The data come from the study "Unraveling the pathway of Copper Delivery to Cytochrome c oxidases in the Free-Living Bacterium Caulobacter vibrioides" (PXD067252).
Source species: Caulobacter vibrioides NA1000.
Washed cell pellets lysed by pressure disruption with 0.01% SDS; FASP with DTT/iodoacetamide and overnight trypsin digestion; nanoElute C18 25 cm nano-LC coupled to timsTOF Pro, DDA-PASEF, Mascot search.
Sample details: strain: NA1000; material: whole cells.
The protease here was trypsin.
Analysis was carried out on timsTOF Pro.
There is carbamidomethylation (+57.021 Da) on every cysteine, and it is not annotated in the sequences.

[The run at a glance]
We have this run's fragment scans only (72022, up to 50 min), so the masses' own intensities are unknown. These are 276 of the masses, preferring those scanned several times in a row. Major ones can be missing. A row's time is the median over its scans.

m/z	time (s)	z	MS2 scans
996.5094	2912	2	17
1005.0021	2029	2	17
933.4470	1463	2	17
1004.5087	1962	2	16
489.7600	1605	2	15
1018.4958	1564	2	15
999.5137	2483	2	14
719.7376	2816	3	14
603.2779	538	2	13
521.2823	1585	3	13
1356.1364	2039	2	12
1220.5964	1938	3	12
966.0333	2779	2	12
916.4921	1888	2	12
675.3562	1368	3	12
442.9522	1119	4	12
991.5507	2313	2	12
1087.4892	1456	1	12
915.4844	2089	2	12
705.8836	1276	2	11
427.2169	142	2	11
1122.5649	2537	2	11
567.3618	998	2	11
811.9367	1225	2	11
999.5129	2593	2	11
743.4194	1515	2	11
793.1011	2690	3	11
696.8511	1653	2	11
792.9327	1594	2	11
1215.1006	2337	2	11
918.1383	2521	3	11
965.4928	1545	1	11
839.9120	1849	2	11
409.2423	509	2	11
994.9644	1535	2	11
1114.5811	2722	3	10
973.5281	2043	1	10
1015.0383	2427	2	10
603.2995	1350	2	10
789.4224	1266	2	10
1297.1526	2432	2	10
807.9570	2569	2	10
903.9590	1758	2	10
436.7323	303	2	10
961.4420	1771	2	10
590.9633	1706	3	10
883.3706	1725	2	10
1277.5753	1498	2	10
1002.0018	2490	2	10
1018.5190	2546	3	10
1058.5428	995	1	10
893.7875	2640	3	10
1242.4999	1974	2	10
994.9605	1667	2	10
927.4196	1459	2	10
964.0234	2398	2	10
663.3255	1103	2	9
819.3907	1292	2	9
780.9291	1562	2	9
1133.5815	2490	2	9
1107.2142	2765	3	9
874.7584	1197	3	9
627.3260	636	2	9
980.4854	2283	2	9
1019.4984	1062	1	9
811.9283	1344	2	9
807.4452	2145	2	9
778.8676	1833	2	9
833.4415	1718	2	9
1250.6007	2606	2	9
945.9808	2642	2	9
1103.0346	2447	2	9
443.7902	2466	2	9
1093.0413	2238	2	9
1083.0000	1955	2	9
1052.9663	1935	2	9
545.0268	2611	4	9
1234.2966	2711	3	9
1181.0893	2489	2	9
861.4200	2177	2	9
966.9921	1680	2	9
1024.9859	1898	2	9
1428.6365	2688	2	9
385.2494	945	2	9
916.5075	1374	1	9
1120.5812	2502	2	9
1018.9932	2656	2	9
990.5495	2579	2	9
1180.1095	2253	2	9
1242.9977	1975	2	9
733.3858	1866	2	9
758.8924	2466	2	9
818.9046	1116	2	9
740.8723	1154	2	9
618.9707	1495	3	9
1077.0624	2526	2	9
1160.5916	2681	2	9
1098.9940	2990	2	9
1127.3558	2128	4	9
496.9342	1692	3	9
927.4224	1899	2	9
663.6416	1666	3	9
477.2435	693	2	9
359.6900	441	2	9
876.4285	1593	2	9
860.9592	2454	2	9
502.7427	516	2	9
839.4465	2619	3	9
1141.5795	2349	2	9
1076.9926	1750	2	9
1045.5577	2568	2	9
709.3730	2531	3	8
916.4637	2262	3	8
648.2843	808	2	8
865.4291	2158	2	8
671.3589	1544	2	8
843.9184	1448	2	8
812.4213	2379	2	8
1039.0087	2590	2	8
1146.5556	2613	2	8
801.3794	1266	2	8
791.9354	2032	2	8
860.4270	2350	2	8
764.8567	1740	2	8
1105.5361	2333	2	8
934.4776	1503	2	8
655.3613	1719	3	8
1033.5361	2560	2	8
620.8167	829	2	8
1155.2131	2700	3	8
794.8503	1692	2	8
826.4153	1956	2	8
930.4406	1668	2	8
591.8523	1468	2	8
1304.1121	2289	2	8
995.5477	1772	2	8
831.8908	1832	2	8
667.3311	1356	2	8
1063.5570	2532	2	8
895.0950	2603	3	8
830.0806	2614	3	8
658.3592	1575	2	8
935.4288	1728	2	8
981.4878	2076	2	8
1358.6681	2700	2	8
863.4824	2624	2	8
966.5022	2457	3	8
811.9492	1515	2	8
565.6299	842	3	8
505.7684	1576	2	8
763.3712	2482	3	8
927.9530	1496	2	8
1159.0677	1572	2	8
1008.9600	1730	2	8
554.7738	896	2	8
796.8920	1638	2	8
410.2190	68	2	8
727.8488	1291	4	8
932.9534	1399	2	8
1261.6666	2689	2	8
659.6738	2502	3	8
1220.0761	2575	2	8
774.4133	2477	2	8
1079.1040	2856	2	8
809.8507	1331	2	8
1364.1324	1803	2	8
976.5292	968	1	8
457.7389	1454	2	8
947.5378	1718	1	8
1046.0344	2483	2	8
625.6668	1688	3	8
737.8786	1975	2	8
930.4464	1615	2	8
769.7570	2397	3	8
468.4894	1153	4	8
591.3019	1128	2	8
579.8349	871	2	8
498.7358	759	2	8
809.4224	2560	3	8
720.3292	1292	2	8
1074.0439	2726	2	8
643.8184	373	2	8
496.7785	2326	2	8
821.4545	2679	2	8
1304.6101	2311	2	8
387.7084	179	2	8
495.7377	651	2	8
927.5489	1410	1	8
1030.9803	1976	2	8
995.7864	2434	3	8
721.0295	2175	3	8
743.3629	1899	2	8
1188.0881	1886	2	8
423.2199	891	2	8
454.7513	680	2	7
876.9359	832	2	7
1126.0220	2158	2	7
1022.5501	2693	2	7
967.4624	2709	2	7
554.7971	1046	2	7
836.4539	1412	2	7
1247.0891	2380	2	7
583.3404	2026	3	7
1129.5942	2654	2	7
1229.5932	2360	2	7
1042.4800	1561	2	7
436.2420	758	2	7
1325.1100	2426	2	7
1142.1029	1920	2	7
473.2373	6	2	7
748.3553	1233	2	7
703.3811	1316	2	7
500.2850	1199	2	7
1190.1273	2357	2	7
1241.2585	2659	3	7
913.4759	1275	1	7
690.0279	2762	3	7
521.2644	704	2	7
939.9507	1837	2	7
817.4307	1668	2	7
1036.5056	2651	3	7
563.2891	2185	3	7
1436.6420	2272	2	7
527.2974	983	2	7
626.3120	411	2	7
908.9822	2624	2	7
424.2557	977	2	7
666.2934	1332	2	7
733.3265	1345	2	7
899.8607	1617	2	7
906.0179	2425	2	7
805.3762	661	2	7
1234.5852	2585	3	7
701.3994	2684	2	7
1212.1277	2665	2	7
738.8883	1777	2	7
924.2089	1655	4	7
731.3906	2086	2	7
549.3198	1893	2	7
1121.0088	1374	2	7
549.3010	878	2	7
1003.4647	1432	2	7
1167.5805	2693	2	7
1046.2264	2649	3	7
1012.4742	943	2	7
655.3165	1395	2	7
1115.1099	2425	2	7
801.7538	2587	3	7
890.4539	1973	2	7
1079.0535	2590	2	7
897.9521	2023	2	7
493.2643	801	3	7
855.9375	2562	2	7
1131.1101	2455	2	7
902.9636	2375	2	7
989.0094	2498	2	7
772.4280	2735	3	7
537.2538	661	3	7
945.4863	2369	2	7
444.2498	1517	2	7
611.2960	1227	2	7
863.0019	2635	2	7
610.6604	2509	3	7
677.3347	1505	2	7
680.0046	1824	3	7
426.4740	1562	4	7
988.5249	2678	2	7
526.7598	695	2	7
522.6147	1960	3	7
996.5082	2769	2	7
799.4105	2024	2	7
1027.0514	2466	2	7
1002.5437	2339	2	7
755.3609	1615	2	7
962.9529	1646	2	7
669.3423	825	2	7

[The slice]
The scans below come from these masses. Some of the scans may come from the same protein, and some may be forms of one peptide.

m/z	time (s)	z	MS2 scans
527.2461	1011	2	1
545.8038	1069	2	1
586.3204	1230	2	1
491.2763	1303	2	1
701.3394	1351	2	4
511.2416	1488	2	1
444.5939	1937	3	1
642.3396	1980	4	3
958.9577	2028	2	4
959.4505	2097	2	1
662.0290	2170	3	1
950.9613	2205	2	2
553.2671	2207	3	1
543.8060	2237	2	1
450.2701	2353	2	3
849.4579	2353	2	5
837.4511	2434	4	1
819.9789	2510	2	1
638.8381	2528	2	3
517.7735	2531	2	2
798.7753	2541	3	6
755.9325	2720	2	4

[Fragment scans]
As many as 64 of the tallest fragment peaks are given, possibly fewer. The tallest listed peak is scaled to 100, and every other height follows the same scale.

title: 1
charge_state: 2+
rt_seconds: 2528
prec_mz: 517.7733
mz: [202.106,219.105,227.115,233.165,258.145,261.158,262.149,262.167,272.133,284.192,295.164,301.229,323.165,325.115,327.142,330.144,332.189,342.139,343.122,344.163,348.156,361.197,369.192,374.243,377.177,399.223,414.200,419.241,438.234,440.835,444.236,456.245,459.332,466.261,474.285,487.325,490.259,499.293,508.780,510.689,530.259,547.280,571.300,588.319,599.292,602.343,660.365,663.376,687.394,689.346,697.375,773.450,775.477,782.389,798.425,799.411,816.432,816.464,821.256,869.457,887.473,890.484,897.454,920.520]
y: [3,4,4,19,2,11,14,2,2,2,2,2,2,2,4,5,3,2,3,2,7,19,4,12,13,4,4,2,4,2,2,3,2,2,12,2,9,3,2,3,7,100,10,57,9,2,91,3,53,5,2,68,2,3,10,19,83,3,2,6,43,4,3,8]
Ion assignments: y6+ 816.432, y4+ 588.319, y5+ 687.394, y7+ 887.473, y6-NH3+ 799.411, y2+ 361.197, y3+ 474.285, y4-NH3+ 571.300, y6-H2O+ 798.425, b3+ 348.156, y7-H2O+ 869.457, b3-H2O+ 330.144, internal-AEVN 414.200, internal-EVNL 456.245, y7++ 444.236
Interpretation: FAEVNLWR
Chance of being right: 0.99
Other possibilities: none

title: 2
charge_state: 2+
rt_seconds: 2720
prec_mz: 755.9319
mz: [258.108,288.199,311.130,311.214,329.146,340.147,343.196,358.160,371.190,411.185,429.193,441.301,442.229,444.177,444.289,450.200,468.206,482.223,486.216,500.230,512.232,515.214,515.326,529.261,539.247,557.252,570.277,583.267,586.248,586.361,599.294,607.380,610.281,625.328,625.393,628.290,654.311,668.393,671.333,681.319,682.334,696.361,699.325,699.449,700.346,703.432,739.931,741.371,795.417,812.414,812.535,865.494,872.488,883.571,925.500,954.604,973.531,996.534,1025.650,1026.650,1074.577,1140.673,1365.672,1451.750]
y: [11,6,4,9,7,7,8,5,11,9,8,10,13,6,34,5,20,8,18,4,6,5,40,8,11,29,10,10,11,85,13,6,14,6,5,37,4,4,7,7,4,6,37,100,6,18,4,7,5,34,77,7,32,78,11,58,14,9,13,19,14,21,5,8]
Ion assignments: y7+ 699.449, y6+ 586.361, y9+ 883.571, y8+ 812.535, y10+ 954.604, y5+ 515.326, b7+ 628.290, b8+ 699.325, b9+ 812.414, y4+ 444.289, b6+ 557.252, y12+ 1140.673, b5-H2O+ 468.206, b5+ 486.216, b7-H2O+ 610.281, y11+ 1025.650, b3+ 258.108, b6-H2O+ 539.247, b10+ 925.500, b4+ 371.190, b11+ 996.534, a4+ 343.196, a6+ 529.261, internal-AELD 429.193, internal-ELD-H2O 340.147, b8-H2O+ 681.319, a8+ 671.333, internal-DAAA 329.146, y2+ 288.199, internal-ELD 358.160
Interpretation: GAELDAAALIAAGVIR
Chance of being right: 0.99
Other possibilities: none

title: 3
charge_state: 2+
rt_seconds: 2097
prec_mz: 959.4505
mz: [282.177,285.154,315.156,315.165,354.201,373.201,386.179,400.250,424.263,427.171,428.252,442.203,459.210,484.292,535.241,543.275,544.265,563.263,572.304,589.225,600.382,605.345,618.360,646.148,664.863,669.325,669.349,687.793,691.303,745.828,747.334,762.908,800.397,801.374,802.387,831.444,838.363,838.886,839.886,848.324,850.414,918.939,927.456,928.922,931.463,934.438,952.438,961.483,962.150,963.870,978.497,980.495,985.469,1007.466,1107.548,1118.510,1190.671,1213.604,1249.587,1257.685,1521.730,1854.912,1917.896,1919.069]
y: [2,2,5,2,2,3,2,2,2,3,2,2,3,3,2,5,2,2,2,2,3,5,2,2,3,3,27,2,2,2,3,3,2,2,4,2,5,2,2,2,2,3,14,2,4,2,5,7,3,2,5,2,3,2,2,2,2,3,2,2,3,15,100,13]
Ion assignments: prec+ 1917.896, y5+ 669.349, prec-CH4SO++ 927.456, b6+ 543.275, y9-CH4SO+ 978.497, y14++ 802.387, y8+ 985.469, y3+ 459.210, b4+ 315.165, y4+ 572.304, y13++ 745.828, y6+ 800.397, b5+ 428.252, b12+ 1118.510
Interpretation: SGVAIN[Deamidated]GFEGGQMPLHM[Oxidation]R
Chance of being right: 0.85
Other possibilities: none of these (prob. 0.15)

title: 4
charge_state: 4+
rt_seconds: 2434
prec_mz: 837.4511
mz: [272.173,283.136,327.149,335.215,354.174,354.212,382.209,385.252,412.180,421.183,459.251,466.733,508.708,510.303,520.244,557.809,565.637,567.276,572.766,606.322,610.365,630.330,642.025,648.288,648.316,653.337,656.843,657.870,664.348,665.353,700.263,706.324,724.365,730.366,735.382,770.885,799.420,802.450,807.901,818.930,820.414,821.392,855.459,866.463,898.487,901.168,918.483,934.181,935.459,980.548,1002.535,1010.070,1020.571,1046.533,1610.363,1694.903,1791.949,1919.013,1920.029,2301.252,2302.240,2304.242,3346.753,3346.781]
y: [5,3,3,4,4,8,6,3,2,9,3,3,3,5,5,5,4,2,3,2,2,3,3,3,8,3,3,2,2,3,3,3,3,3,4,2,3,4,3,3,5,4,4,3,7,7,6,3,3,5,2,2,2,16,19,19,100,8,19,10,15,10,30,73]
Ion assignments: y17+ 1791.949, prec+ 3346.781, y18+ 1920.029, y16+ 1694.903, b10+ 1046.533, y22+ 13C 2302.240, y22+ 2301.252, internal-PADH 421.183, b7+ 648.316, internal-VPNA 382.209, internal-PNAVK 510.303, y6++ 335.215, y16+++ 565.637, b17-H2O++ 866.463, y3+ 385.252, y15++ 799.420, y19++ 1010.070, b5+ 412.180
Interpretation: GAPADHVWLVPNAVKPPGVEAQPFAEAGRPIR
Chance of being right: 0.90
Other possibilities: none

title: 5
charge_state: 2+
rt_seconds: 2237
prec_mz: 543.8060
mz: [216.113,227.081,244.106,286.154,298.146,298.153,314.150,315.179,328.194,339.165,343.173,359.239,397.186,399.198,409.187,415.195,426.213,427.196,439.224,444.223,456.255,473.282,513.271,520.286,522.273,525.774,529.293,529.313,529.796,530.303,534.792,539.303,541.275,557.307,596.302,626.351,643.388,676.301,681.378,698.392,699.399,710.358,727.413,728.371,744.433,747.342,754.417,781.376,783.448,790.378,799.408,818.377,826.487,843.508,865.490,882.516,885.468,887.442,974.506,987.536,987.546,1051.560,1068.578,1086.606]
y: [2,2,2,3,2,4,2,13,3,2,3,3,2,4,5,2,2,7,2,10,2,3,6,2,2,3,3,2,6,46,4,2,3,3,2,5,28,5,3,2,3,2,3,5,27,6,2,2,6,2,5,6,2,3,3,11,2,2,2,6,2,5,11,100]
Ion assignments: -
Interpretation: not identified

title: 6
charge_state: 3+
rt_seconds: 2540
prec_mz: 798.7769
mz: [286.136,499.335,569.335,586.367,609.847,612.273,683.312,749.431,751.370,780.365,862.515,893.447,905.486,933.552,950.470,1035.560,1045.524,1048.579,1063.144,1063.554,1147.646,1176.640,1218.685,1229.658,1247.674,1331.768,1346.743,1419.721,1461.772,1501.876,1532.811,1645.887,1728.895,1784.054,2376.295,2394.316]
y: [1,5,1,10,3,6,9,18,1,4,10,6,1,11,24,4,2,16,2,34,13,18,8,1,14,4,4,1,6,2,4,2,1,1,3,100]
Ion assignments: prec+ 2394.316, b10+ 1063.554, b9+ 950.470, b11+ 1176.640, y6+ 749.431, y9+ 1048.579, b12+ 1247.674, y10+ 1147.646, y8+ 933.552, y5+ 586.367, y7+ 862.515, b6+ 683.312, y11+ 1218.685, b14+ 1461.772, b8+ 893.447, b5+ 612.273, y4+ 499.335, a10+ 1035.560, y12+ 1331.768, b15+ 1532.811, b13+ 1346.743, b7+ 780.365, y11++ 609.847, y14+ 1501.876, b16+ 1645.887, b12-H2O+ 1229.658
Interpretation: NRPEDAPIGLIAVDALYSPVKR
Chance of being right: 0.98
Other possibilities: none

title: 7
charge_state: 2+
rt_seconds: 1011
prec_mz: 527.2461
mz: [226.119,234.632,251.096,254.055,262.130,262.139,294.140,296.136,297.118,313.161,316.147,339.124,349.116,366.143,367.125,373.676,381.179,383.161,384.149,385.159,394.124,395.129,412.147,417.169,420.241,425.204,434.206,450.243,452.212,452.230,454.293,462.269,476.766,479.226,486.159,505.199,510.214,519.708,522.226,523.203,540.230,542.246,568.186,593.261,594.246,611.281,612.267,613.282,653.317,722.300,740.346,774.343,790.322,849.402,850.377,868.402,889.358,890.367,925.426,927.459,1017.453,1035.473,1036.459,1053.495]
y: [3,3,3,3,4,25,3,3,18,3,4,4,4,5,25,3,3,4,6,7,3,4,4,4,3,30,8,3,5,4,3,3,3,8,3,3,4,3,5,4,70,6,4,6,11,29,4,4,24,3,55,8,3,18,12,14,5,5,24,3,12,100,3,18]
Ion assignments: y4+ 540.230, y6+ 740.346, y3+ 425.204, b6-H2O+ 611.281, y2+ 262.139, y8+ 925.426, y5+ 653.317, b3-NH3+ 297.118, y7+ 868.402, b7-H2O+ 774.343, b4-NH3+ 384.149, b8-H2O+ 13C 890.367, y4-H2O+ 522.226, b8-H2O+ 889.358, y4-NH3+ 523.203, b6-NH3+ 612.267, internal-DYD 394.124, b3-H2O+ 296.136
Interpretation: QGQSLDYDK
Chance of being right: 0.99
Other possibilities: none

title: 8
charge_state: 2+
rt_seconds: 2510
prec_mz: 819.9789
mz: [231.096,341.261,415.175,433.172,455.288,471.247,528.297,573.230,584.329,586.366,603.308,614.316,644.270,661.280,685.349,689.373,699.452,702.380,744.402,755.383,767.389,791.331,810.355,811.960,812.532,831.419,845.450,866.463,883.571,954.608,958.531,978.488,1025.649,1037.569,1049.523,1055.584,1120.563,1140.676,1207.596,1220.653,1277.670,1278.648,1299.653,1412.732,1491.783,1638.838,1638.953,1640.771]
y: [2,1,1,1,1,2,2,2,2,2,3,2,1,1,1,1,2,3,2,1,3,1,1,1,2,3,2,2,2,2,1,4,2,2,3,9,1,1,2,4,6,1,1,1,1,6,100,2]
Relative to scan 2, the neutral mass is about 128.09 Da heavier. Recurring here: that scan's y6+, y7+, y8+, y9+, y10+, y11+ and y12+. Moved by the same mass: that scan's b5+ to 614.316 (b6+ here), b6+ to 685.349 (b7+ here).
Ion assignments: prec+ 1638.953, b6+ 614.316, y6+ 586.366, y9+ 883.571, y10+ 954.608, y11+ 1025.649, y7+ 699.452, y8+ 812.532, b7+ 685.349, y12+ 1140.676
Interpretation: KGAELDAAALIAAGVIR
Chance of being right: 0.90
Other possibilities: none

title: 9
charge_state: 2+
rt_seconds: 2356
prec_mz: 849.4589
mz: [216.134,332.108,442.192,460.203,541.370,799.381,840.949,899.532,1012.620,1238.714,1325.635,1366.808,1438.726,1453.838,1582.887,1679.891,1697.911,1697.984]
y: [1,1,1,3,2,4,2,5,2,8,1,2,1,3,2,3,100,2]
Ion assignments: prec+ 1697.911, y11+ 1238.714, y8+ 899.532, b7+ 799.381, y13+ 1453.838, b4+ 460.203, y5+ 541.370, y12+ 1366.808, prec-NH3++ 840.949, y14+ 1582.887, y9+ 1012.620, b3+ 332.108, b4-H2O+ 442.192, b13+ 1438.726, b12+ 1325.635
Interpretation: DESKPELPFNPALLK
Chance of being right: 0.99
Other possibilities: none

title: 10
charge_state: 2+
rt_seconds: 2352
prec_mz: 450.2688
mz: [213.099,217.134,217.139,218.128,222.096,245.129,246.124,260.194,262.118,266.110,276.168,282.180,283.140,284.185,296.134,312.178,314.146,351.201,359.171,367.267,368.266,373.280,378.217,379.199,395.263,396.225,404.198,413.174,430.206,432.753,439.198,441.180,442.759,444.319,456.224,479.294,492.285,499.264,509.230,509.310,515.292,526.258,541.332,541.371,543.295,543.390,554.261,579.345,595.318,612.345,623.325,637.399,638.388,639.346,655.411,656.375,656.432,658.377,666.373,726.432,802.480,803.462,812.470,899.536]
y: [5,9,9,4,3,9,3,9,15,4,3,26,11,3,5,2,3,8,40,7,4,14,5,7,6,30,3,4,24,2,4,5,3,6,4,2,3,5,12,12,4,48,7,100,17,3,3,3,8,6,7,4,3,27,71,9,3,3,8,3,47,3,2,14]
Ion assignments: y5+ 541.371, y6+ 655.411, y7+ 802.480, b3+ 359.171, internal-NPAL 396.225, internal-PAL 282.180, internal-FNPA 430.206, internal-FN 262.118, y3+ 373.280, prec+ 899.536, internal-NPA 283.140, a2+ 217.134, b2+ 245.129, y2+ 260.194, b6-NH3+ 623.325, internal-PALL 395.263, y4+ 444.319, b4-NH3+ 439.198, b4+ 456.224, y6-NH3+ 638.388
Interpretation: PFNPALLK
Chance of being right: 0.99
Other possibilities: none

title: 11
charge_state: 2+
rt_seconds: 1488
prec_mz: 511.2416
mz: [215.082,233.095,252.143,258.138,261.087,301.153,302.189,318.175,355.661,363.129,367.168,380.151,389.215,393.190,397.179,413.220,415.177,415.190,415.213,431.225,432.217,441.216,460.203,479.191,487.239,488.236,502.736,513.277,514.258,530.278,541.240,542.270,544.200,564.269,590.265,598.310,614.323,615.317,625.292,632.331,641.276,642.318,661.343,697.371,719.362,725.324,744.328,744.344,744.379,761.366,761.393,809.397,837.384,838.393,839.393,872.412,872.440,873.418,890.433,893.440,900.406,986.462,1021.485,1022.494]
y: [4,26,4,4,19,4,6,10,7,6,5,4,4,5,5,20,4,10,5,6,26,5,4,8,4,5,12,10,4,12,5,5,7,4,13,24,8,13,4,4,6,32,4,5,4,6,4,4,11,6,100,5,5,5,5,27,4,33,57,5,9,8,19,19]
Ion assignments: y7+ 761.393, y8+ 890.433, y8-NH3+ 873.418, a2+ 233.095, y4+ 432.217, b2+ 261.087, b5+ 590.265, prec-NH3++ 502.736, y7-NH3+ 744.379, y3+ 318.175, y4-NH3+ 415.190, y6+ 614.323, y3-NH3+ 301.153, y8-H2O+ 872.440, y5-NH3+ 514.258
Interpretation: MEFT[Dehydrated]VNNGK
Chance of being right: 0.75
Other possibilities: none of these (prob. 0.25)

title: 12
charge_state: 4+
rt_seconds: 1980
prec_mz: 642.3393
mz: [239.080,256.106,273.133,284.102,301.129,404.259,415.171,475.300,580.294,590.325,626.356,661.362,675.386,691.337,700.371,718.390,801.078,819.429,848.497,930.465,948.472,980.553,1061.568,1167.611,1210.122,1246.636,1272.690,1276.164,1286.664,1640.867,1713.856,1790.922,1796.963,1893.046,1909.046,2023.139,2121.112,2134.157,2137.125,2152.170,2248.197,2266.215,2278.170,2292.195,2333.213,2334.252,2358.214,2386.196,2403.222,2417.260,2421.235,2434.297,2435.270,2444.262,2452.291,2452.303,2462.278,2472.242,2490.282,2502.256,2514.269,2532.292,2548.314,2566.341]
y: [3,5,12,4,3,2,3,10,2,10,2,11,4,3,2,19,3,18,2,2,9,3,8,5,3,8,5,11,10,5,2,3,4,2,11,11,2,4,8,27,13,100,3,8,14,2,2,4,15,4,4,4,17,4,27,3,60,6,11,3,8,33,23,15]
Ion assignments: y20+ 2266.215, y21+ 2452.291, y19+ 2152.170, y7+ 718.390, y8+ 819.429, y21-NH3+ 2435.270, b21-NH3+ 2403.222, prec+ 2566.341, y20-H2O+ 2248.197, a2+ 273.133, y18+ 2023.139, y6+ 661.362, y4+ 475.300, y5+ 590.325, y12+ 1286.664, y9+ 948.472, y10+ 1061.568, y15+ 1640.867, b2-NH3+ 284.102, y16+ 1796.963, y21-H2O+ 2434.297, y19-H2O+ 2134.157, b2+ 301.129, b3+ 415.171, y9-H2O+ 930.465, y7-H2O+ 700.371, y3+ 404.259
Interpretation: NWNELIRPEKPQIETGADATRK
Chance of being right: 0.99
Other possibilities: none

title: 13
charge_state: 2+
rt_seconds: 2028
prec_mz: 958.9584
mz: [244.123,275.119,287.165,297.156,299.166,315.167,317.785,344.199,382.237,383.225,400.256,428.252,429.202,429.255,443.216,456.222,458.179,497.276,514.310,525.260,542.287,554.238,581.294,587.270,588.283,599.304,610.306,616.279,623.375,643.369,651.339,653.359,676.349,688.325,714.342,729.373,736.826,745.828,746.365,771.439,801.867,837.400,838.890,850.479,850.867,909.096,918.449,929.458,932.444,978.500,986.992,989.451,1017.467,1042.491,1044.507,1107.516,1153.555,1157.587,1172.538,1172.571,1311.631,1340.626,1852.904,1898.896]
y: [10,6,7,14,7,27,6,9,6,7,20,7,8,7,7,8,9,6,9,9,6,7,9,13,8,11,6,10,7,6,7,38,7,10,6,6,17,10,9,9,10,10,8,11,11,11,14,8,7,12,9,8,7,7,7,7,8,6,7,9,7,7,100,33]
Against scan 3, this peptide measures about 0.98 Da lighter. Shared peaks include that scan's b4+ and b5+. Shifted by that mass: scan 3's b6+ to 542.287.
Ion assignments: y5+ 653.359, b4+ 315.167, a5+ 400.256, y13-NH3++ 736.826, b4-H2O+ 297.156, b7+ 599.304, y15++ 837.400, y14++ 801.867, y12++ 688.325, b7-H2O+ 581.294, b6-NH3+ 525.260, b11+ 989.451, b5+ 428.252, y3+ 443.216, y9+ 1042.491, b10+ 932.444, y12-CH4SO+ 1311.631, b6+ 542.287
Interpretation: SGVAINGFEGGQM[Oxidation]PLHMR
Chance of being right: 0.99
Other possibilities: none

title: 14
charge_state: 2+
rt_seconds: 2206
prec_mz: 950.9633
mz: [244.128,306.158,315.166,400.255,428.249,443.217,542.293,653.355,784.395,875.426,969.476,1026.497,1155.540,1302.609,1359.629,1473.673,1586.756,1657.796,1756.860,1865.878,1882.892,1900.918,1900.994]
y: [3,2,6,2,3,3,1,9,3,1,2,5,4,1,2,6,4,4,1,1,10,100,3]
Against scan 13, this peptide measures about 15.99 Da lighter. Recurring here: scan 13's b4+, b5+, b6+, y3+ and y5+. Moved by the same mass: that scan's y9+ to 1026.497.
Ion assignments: prec+ 1900.918, y5+ 653.355, b4+ 315.166, y13+ 1473.673, y9+ 1026.497, y15+ 1657.796, y10+ 1155.540, y14+ 1586.756, b5+ 428.249, y3+ 443.217, b3+ 244.128, y6+ 784.395, a5+ 400.255, y2+ 306.158, y12+ 1359.629, y8+ 969.476, y11+ 1302.609, b6+ 542.293, b9+ 875.426, y16+ 1756.860
Interpretation: SGVAINGFEGGQMPLHMR
Chance of being right: 0.99
Other possibilities: none

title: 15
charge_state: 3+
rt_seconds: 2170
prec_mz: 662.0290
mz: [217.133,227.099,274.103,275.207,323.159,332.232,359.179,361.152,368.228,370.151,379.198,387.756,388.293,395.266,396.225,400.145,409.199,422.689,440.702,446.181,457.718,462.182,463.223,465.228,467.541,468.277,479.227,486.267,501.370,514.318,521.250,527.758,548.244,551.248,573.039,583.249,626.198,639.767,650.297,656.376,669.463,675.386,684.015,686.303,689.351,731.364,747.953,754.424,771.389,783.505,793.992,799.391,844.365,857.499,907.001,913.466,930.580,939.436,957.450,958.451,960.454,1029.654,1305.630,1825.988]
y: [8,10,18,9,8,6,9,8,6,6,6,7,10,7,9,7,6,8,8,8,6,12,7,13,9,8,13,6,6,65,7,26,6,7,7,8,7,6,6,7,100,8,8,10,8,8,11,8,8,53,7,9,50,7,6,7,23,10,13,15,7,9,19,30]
Ion assignments: y6+ 669.463, y9++ 514.318, y7+ 783.505, b8+ 844.365, y16+ 1825.988, b10++ 527.758, y8+ 930.580, b3+ 274.103, b9+ 13C 958.451, b9++ 479.227, b9+ 957.450, y13++ 747.953, y3+ 388.293, b9-H2O+ 939.436, y2+ 275.207, internal-NPAL 396.225, b8++ 422.689, internal-KPEL 468.277, y12-NH3++ 675.386, internal-PALL 395.266, y4+ 501.370
Interpretation: SADESKPELPFNPALLKK
Chance of being right: 0.99
Other possibilities: none

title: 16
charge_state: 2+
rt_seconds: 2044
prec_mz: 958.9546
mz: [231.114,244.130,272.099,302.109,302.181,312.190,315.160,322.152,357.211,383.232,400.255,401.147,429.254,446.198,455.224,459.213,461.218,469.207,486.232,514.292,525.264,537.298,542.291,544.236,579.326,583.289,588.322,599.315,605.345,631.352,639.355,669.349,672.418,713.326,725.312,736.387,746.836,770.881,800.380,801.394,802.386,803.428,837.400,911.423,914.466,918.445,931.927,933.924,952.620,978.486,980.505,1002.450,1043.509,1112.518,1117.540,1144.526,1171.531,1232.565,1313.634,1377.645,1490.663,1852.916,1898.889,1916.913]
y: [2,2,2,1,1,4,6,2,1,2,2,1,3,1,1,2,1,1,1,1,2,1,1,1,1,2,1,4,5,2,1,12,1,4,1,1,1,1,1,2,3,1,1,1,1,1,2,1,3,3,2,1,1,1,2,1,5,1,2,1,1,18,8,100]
Same precursor as scan 13 and at about the same time. A modification may sit on another residue here, which would move the fragments between the two sites. Shared peaks include that scan's b4+, b6+, b7+ and y15++.
Ion assignments: prec+ 1916.913, y5+ 669.349, b4+ 315.160, y10+ 1171.531, b7+ 599.315, y9-CH4SO+ 978.486, y2+ 322.152, b3+ 244.130, y3+ 459.213, b12+ 1117.540, b6-NH3+ 525.264, y15++ 837.400, y7-NH3+ 911.423, y6-CH4SO+ 736.387, b6+ 542.291, y6+ 800.380
Interpretation: SGVAINGFEGGQMPLHM[Oxidation]R
Chance of being right: 0.99
Other possibilities: none

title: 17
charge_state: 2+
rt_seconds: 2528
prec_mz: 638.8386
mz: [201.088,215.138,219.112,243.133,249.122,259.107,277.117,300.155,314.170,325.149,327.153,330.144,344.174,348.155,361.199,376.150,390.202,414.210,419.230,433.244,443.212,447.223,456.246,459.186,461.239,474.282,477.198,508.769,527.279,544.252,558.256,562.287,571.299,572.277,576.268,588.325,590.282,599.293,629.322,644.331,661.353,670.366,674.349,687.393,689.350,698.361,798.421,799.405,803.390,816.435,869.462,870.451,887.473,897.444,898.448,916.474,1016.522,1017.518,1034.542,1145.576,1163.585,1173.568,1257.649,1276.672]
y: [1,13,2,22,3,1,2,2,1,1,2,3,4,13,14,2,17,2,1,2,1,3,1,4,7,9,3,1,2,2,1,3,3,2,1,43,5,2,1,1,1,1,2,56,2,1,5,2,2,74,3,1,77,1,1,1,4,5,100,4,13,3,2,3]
Against scan 1, this peptide measures about 242.13 Da heavier. Shared peaks include that scan's y2+, y3+, y4+, y5+, y6+ and y7+. Moved by the same mass: scan 1's b3+ to 590.282 (b5+ here).
Ion assignments: y8+ 1034.542, y7+ 887.473, y6+ 816.435, y5+ 687.393, y4+ 588.325, b2+ 243.133, b3+ 390.202, y2+ 361.199, internal-EFA 348.155, y9+ 1163.585, a2+ 215.138, y3+ 474.282, b4+ 461.239, b5+ 590.282, y8-NH3+ 1017.518, y6-H2O+ 798.421, y2-NH3+ 344.174, y8-H2O+ 1016.522, y9-H2O+ 1145.576, internal-EF-CO 249.122, y7-H2O+ 869.462, y4-NH3+ 571.299, internal-EFAE 477.198, prec+ 1276.672, internal-EFA-H2O 330.144, internal-FAEV 447.223, a5+ 562.287, internal-FA 219.112, b5-H2O+ 572.277, internal-NLW 414.210, y6-NH3+ 799.405, a4+ 433.244, internal-EF 277.117, b6+ 689.350, internal-AEV 300.155, b7+ 803.390, y5-NH3+ 670.366, internal-EVNL 456.246, y8-H2O++ 508.769, b8+ 916.474, internal-AE 201.088, internal-EF-H2O 259.107, a6+ 661.353, y7-NH3+ 870.451
Interpretation: LEFAEVNLWR
Chance of being right: 0.99
Other possibilities: none

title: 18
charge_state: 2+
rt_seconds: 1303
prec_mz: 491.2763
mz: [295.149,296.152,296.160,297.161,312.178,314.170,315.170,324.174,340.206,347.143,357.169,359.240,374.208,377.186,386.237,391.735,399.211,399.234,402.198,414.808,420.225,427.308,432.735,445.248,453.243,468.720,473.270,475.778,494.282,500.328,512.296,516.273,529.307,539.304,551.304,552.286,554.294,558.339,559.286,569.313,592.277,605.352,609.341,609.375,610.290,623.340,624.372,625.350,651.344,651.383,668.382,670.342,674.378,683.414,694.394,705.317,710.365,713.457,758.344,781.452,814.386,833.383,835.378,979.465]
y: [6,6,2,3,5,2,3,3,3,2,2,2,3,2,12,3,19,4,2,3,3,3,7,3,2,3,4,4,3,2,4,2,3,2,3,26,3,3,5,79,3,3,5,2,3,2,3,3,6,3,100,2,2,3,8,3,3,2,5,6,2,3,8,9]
Ion assignments: y6+ 668.382, y5+ 569.313, y5-NH3+ 552.286, y3+ 399.211, y2-NH3+ 295.149, y2+ 312.178, y4+ 512.296, y4-H2O+ 494.282, y5-H2O+ 551.304, b3-H2O+ 296.160, b3+ 314.170
Interpretation: EAIVGLSHR
Chance of being right: 0.99
Other possibilities: none

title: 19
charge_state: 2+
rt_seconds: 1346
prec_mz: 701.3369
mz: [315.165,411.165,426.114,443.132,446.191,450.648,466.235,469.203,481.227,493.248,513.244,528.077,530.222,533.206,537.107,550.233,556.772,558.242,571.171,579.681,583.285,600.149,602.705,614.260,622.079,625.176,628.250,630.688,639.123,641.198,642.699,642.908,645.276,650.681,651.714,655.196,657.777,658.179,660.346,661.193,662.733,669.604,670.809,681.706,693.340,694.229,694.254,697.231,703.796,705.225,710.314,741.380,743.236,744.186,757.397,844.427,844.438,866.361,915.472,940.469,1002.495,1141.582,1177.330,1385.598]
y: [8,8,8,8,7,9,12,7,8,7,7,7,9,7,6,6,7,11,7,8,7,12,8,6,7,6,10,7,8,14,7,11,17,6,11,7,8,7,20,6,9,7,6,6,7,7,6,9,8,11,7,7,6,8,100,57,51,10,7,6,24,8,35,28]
Ion assignments: y7+ 757.397, y8+ 844.427, y10+ 1002.495, y6+ 660.346, b7+ 645.276, y4+ 466.235, b6+ 558.242, b7-NH3+ 628.250, y11-H2O++ 556.772, b5-H2O+ 469.203, y10-NH3++ 493.248, y9+ 915.472, internal-PPPSFG 583.285
Interpretation: AEAQSASPPPSFGR
Chance of being right: 0.90
Other possibilities: none

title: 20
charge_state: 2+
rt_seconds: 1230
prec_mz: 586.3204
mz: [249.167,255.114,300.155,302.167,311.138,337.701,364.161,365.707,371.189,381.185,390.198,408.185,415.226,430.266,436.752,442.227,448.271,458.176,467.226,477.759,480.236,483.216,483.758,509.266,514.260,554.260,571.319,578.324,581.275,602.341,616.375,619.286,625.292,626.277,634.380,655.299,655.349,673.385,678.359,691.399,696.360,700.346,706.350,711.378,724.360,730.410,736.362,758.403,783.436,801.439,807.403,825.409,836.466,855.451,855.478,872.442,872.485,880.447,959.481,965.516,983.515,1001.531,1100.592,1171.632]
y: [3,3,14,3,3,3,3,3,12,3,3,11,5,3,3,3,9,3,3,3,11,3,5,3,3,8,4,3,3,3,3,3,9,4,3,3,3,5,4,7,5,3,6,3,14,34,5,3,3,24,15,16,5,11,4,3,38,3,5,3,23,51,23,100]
Ion assignments: -
Interpretation: not identified

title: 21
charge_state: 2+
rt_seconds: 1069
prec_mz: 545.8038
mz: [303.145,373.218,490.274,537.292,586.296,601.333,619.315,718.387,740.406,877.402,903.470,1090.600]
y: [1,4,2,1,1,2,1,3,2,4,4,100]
Ion assignments: prec+ 1090.600, y3+ 373.218, y7-NH3+ 903.470, b6+ 718.387, y5+ 601.333, y6-NH3+ 740.406, b4+ 490.274, prec-NH3++ 537.292
Interpretation: VAYRVEPTR
Chance of being right: 0.90
Other possibilities: none

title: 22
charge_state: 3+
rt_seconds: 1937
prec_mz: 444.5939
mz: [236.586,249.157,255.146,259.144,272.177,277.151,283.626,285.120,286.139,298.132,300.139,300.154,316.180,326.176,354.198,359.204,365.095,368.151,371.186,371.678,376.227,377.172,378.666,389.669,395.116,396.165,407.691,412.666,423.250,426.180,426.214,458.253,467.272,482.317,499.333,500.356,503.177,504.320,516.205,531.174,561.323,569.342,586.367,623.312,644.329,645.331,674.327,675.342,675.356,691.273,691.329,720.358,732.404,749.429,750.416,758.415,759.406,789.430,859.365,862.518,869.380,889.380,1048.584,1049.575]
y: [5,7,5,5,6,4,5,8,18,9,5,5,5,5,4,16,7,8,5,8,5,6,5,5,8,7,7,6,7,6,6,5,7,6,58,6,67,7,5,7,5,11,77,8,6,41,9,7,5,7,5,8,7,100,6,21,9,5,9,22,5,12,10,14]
Relative to scan 6, the neutral mass is about 1062.55 Da lighter. Recurring here: that scan's y4+, y5+, y6+, y7+ and y9+.
Ion assignments: y6+ 749.429, y5+ 586.367, y4+ 499.333, y7+ 862.518, internal-AVD 286.139, y5-NH3+ 569.342, y9+ 1048.584, y8++ 467.272, y6-NH3+ 732.404, y7-NH3++ 423.250, y4-NH3+ 482.317, internal-DAL 300.154
Interpretation: IAVDALYSPVKR
Chance of being right: 0.99
Other possibilities: none

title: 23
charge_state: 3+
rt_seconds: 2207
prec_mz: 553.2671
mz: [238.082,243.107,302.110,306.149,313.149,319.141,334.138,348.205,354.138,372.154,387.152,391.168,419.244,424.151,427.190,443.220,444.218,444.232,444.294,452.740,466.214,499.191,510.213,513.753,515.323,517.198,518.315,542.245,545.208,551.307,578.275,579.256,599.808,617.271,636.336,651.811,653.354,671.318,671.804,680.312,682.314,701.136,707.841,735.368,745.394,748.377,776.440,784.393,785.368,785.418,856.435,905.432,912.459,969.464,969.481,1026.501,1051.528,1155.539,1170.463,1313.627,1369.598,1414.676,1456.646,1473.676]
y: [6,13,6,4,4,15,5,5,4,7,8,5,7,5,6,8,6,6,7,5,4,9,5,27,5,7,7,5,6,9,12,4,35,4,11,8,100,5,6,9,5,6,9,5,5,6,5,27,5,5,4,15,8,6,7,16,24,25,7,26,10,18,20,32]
Relative to scan 14, the neutral mass is about 243.13 Da lighter. The peaks in common include scan 14's y3+, y5+, y6+, y8+, y9+, y10+ and y13+.
Ion assignments: y5+ 653.354, y13+ 1473.676, y9++ 513.753, y6+ 784.393, y10+ 1155.539, y13-NH3+ 1456.646, y9+ 1026.501, internal-NGF 319.141, internal-GGQ 243.107, y10++ 578.275, y5-NH3+ 636.336, y12++ 680.312, y11++ 651.811, y3+ 443.220, y7+ 912.459, internal-EGGQ 372.154, y8+ 969.481, y12-NH3++ 671.804, y14-NH3++ 785.368, internal-GFE 334.138, internal-PLH 348.205, b7-H2O+ 671.318
Interpretation: AINGFEGGQMPLHMR
Chance of being right: 0.99
Other possibilities: none

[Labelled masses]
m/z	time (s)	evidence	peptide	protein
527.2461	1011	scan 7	QGQSLDYDK	rpoA
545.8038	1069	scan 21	VAYRVEPTR	rpoA
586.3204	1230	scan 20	unassigned	-
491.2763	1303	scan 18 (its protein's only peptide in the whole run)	EAIVGLSHR	ABC-transporter substrate binding protein (A0A0H3C630) (rests on one peptide)
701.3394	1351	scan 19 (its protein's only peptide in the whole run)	AEAQSASPPPSFGR	Uncharacterized protein (A0A0H3IZK0) (rests on one peptide)
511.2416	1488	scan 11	MEFT[Dehydrated]VNNGK (uncertain)	rpoA, if the peptide is right
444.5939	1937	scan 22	IAVDALYSPVKR	rpoA
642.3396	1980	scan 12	NWNELIRPEKPQIETGADATRK	rpoA
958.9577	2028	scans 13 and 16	SGVAINGFEGGQMPLHM[Oxidation]R	rplO
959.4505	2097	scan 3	SGVAIN[Deamidated]GFEGGQMPLHM[Oxidation]R	rplO
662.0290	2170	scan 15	SADESKPELPFNPALLKK	rpoA
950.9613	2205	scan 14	SGVAINGFEGGQMPLHMR	rplO
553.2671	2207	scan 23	AINGFEGGQMPLHMR	rplO
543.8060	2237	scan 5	unassigned	-
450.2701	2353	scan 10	PFNPALLK	rpoA
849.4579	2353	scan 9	DESKPELPFNPALLK	rpoA
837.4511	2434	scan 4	GAPADHVWLVPNAVKPPGVEAQPFAEAGRPIR	Glycosyltransferase (A0A0H3CEG8)
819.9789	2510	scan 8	KGAELDAAALIAAGVIR	rplO
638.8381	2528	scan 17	LEFAEVNLWR	rplO
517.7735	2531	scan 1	FAEVNLWR	rplO
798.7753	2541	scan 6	NRPEDAPIGLIAVDALYSPVKR	rpoA
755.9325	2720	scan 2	GAELDAAALIAAGVIR	rplO

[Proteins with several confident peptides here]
- Scans 1, 2, 3, 8, 13, 14, 16, 17 and 23: 6 peptides of Large ribosomal subunit protein uL15 (rplO, B8H4F3). These scans cover residues 43-60, 72-81 and 93-109 of its 161 residues.
- Scans 6, 7, 9, 10, 12, 15, 21 and 22: 8 peptides of DNA-directed RNA polymerase subunit alpha (rpoA, B8H4F8). These scans cover residues 5-26, 160-199 and 240-257 of its 338 residues. Scan 11 may belong here too.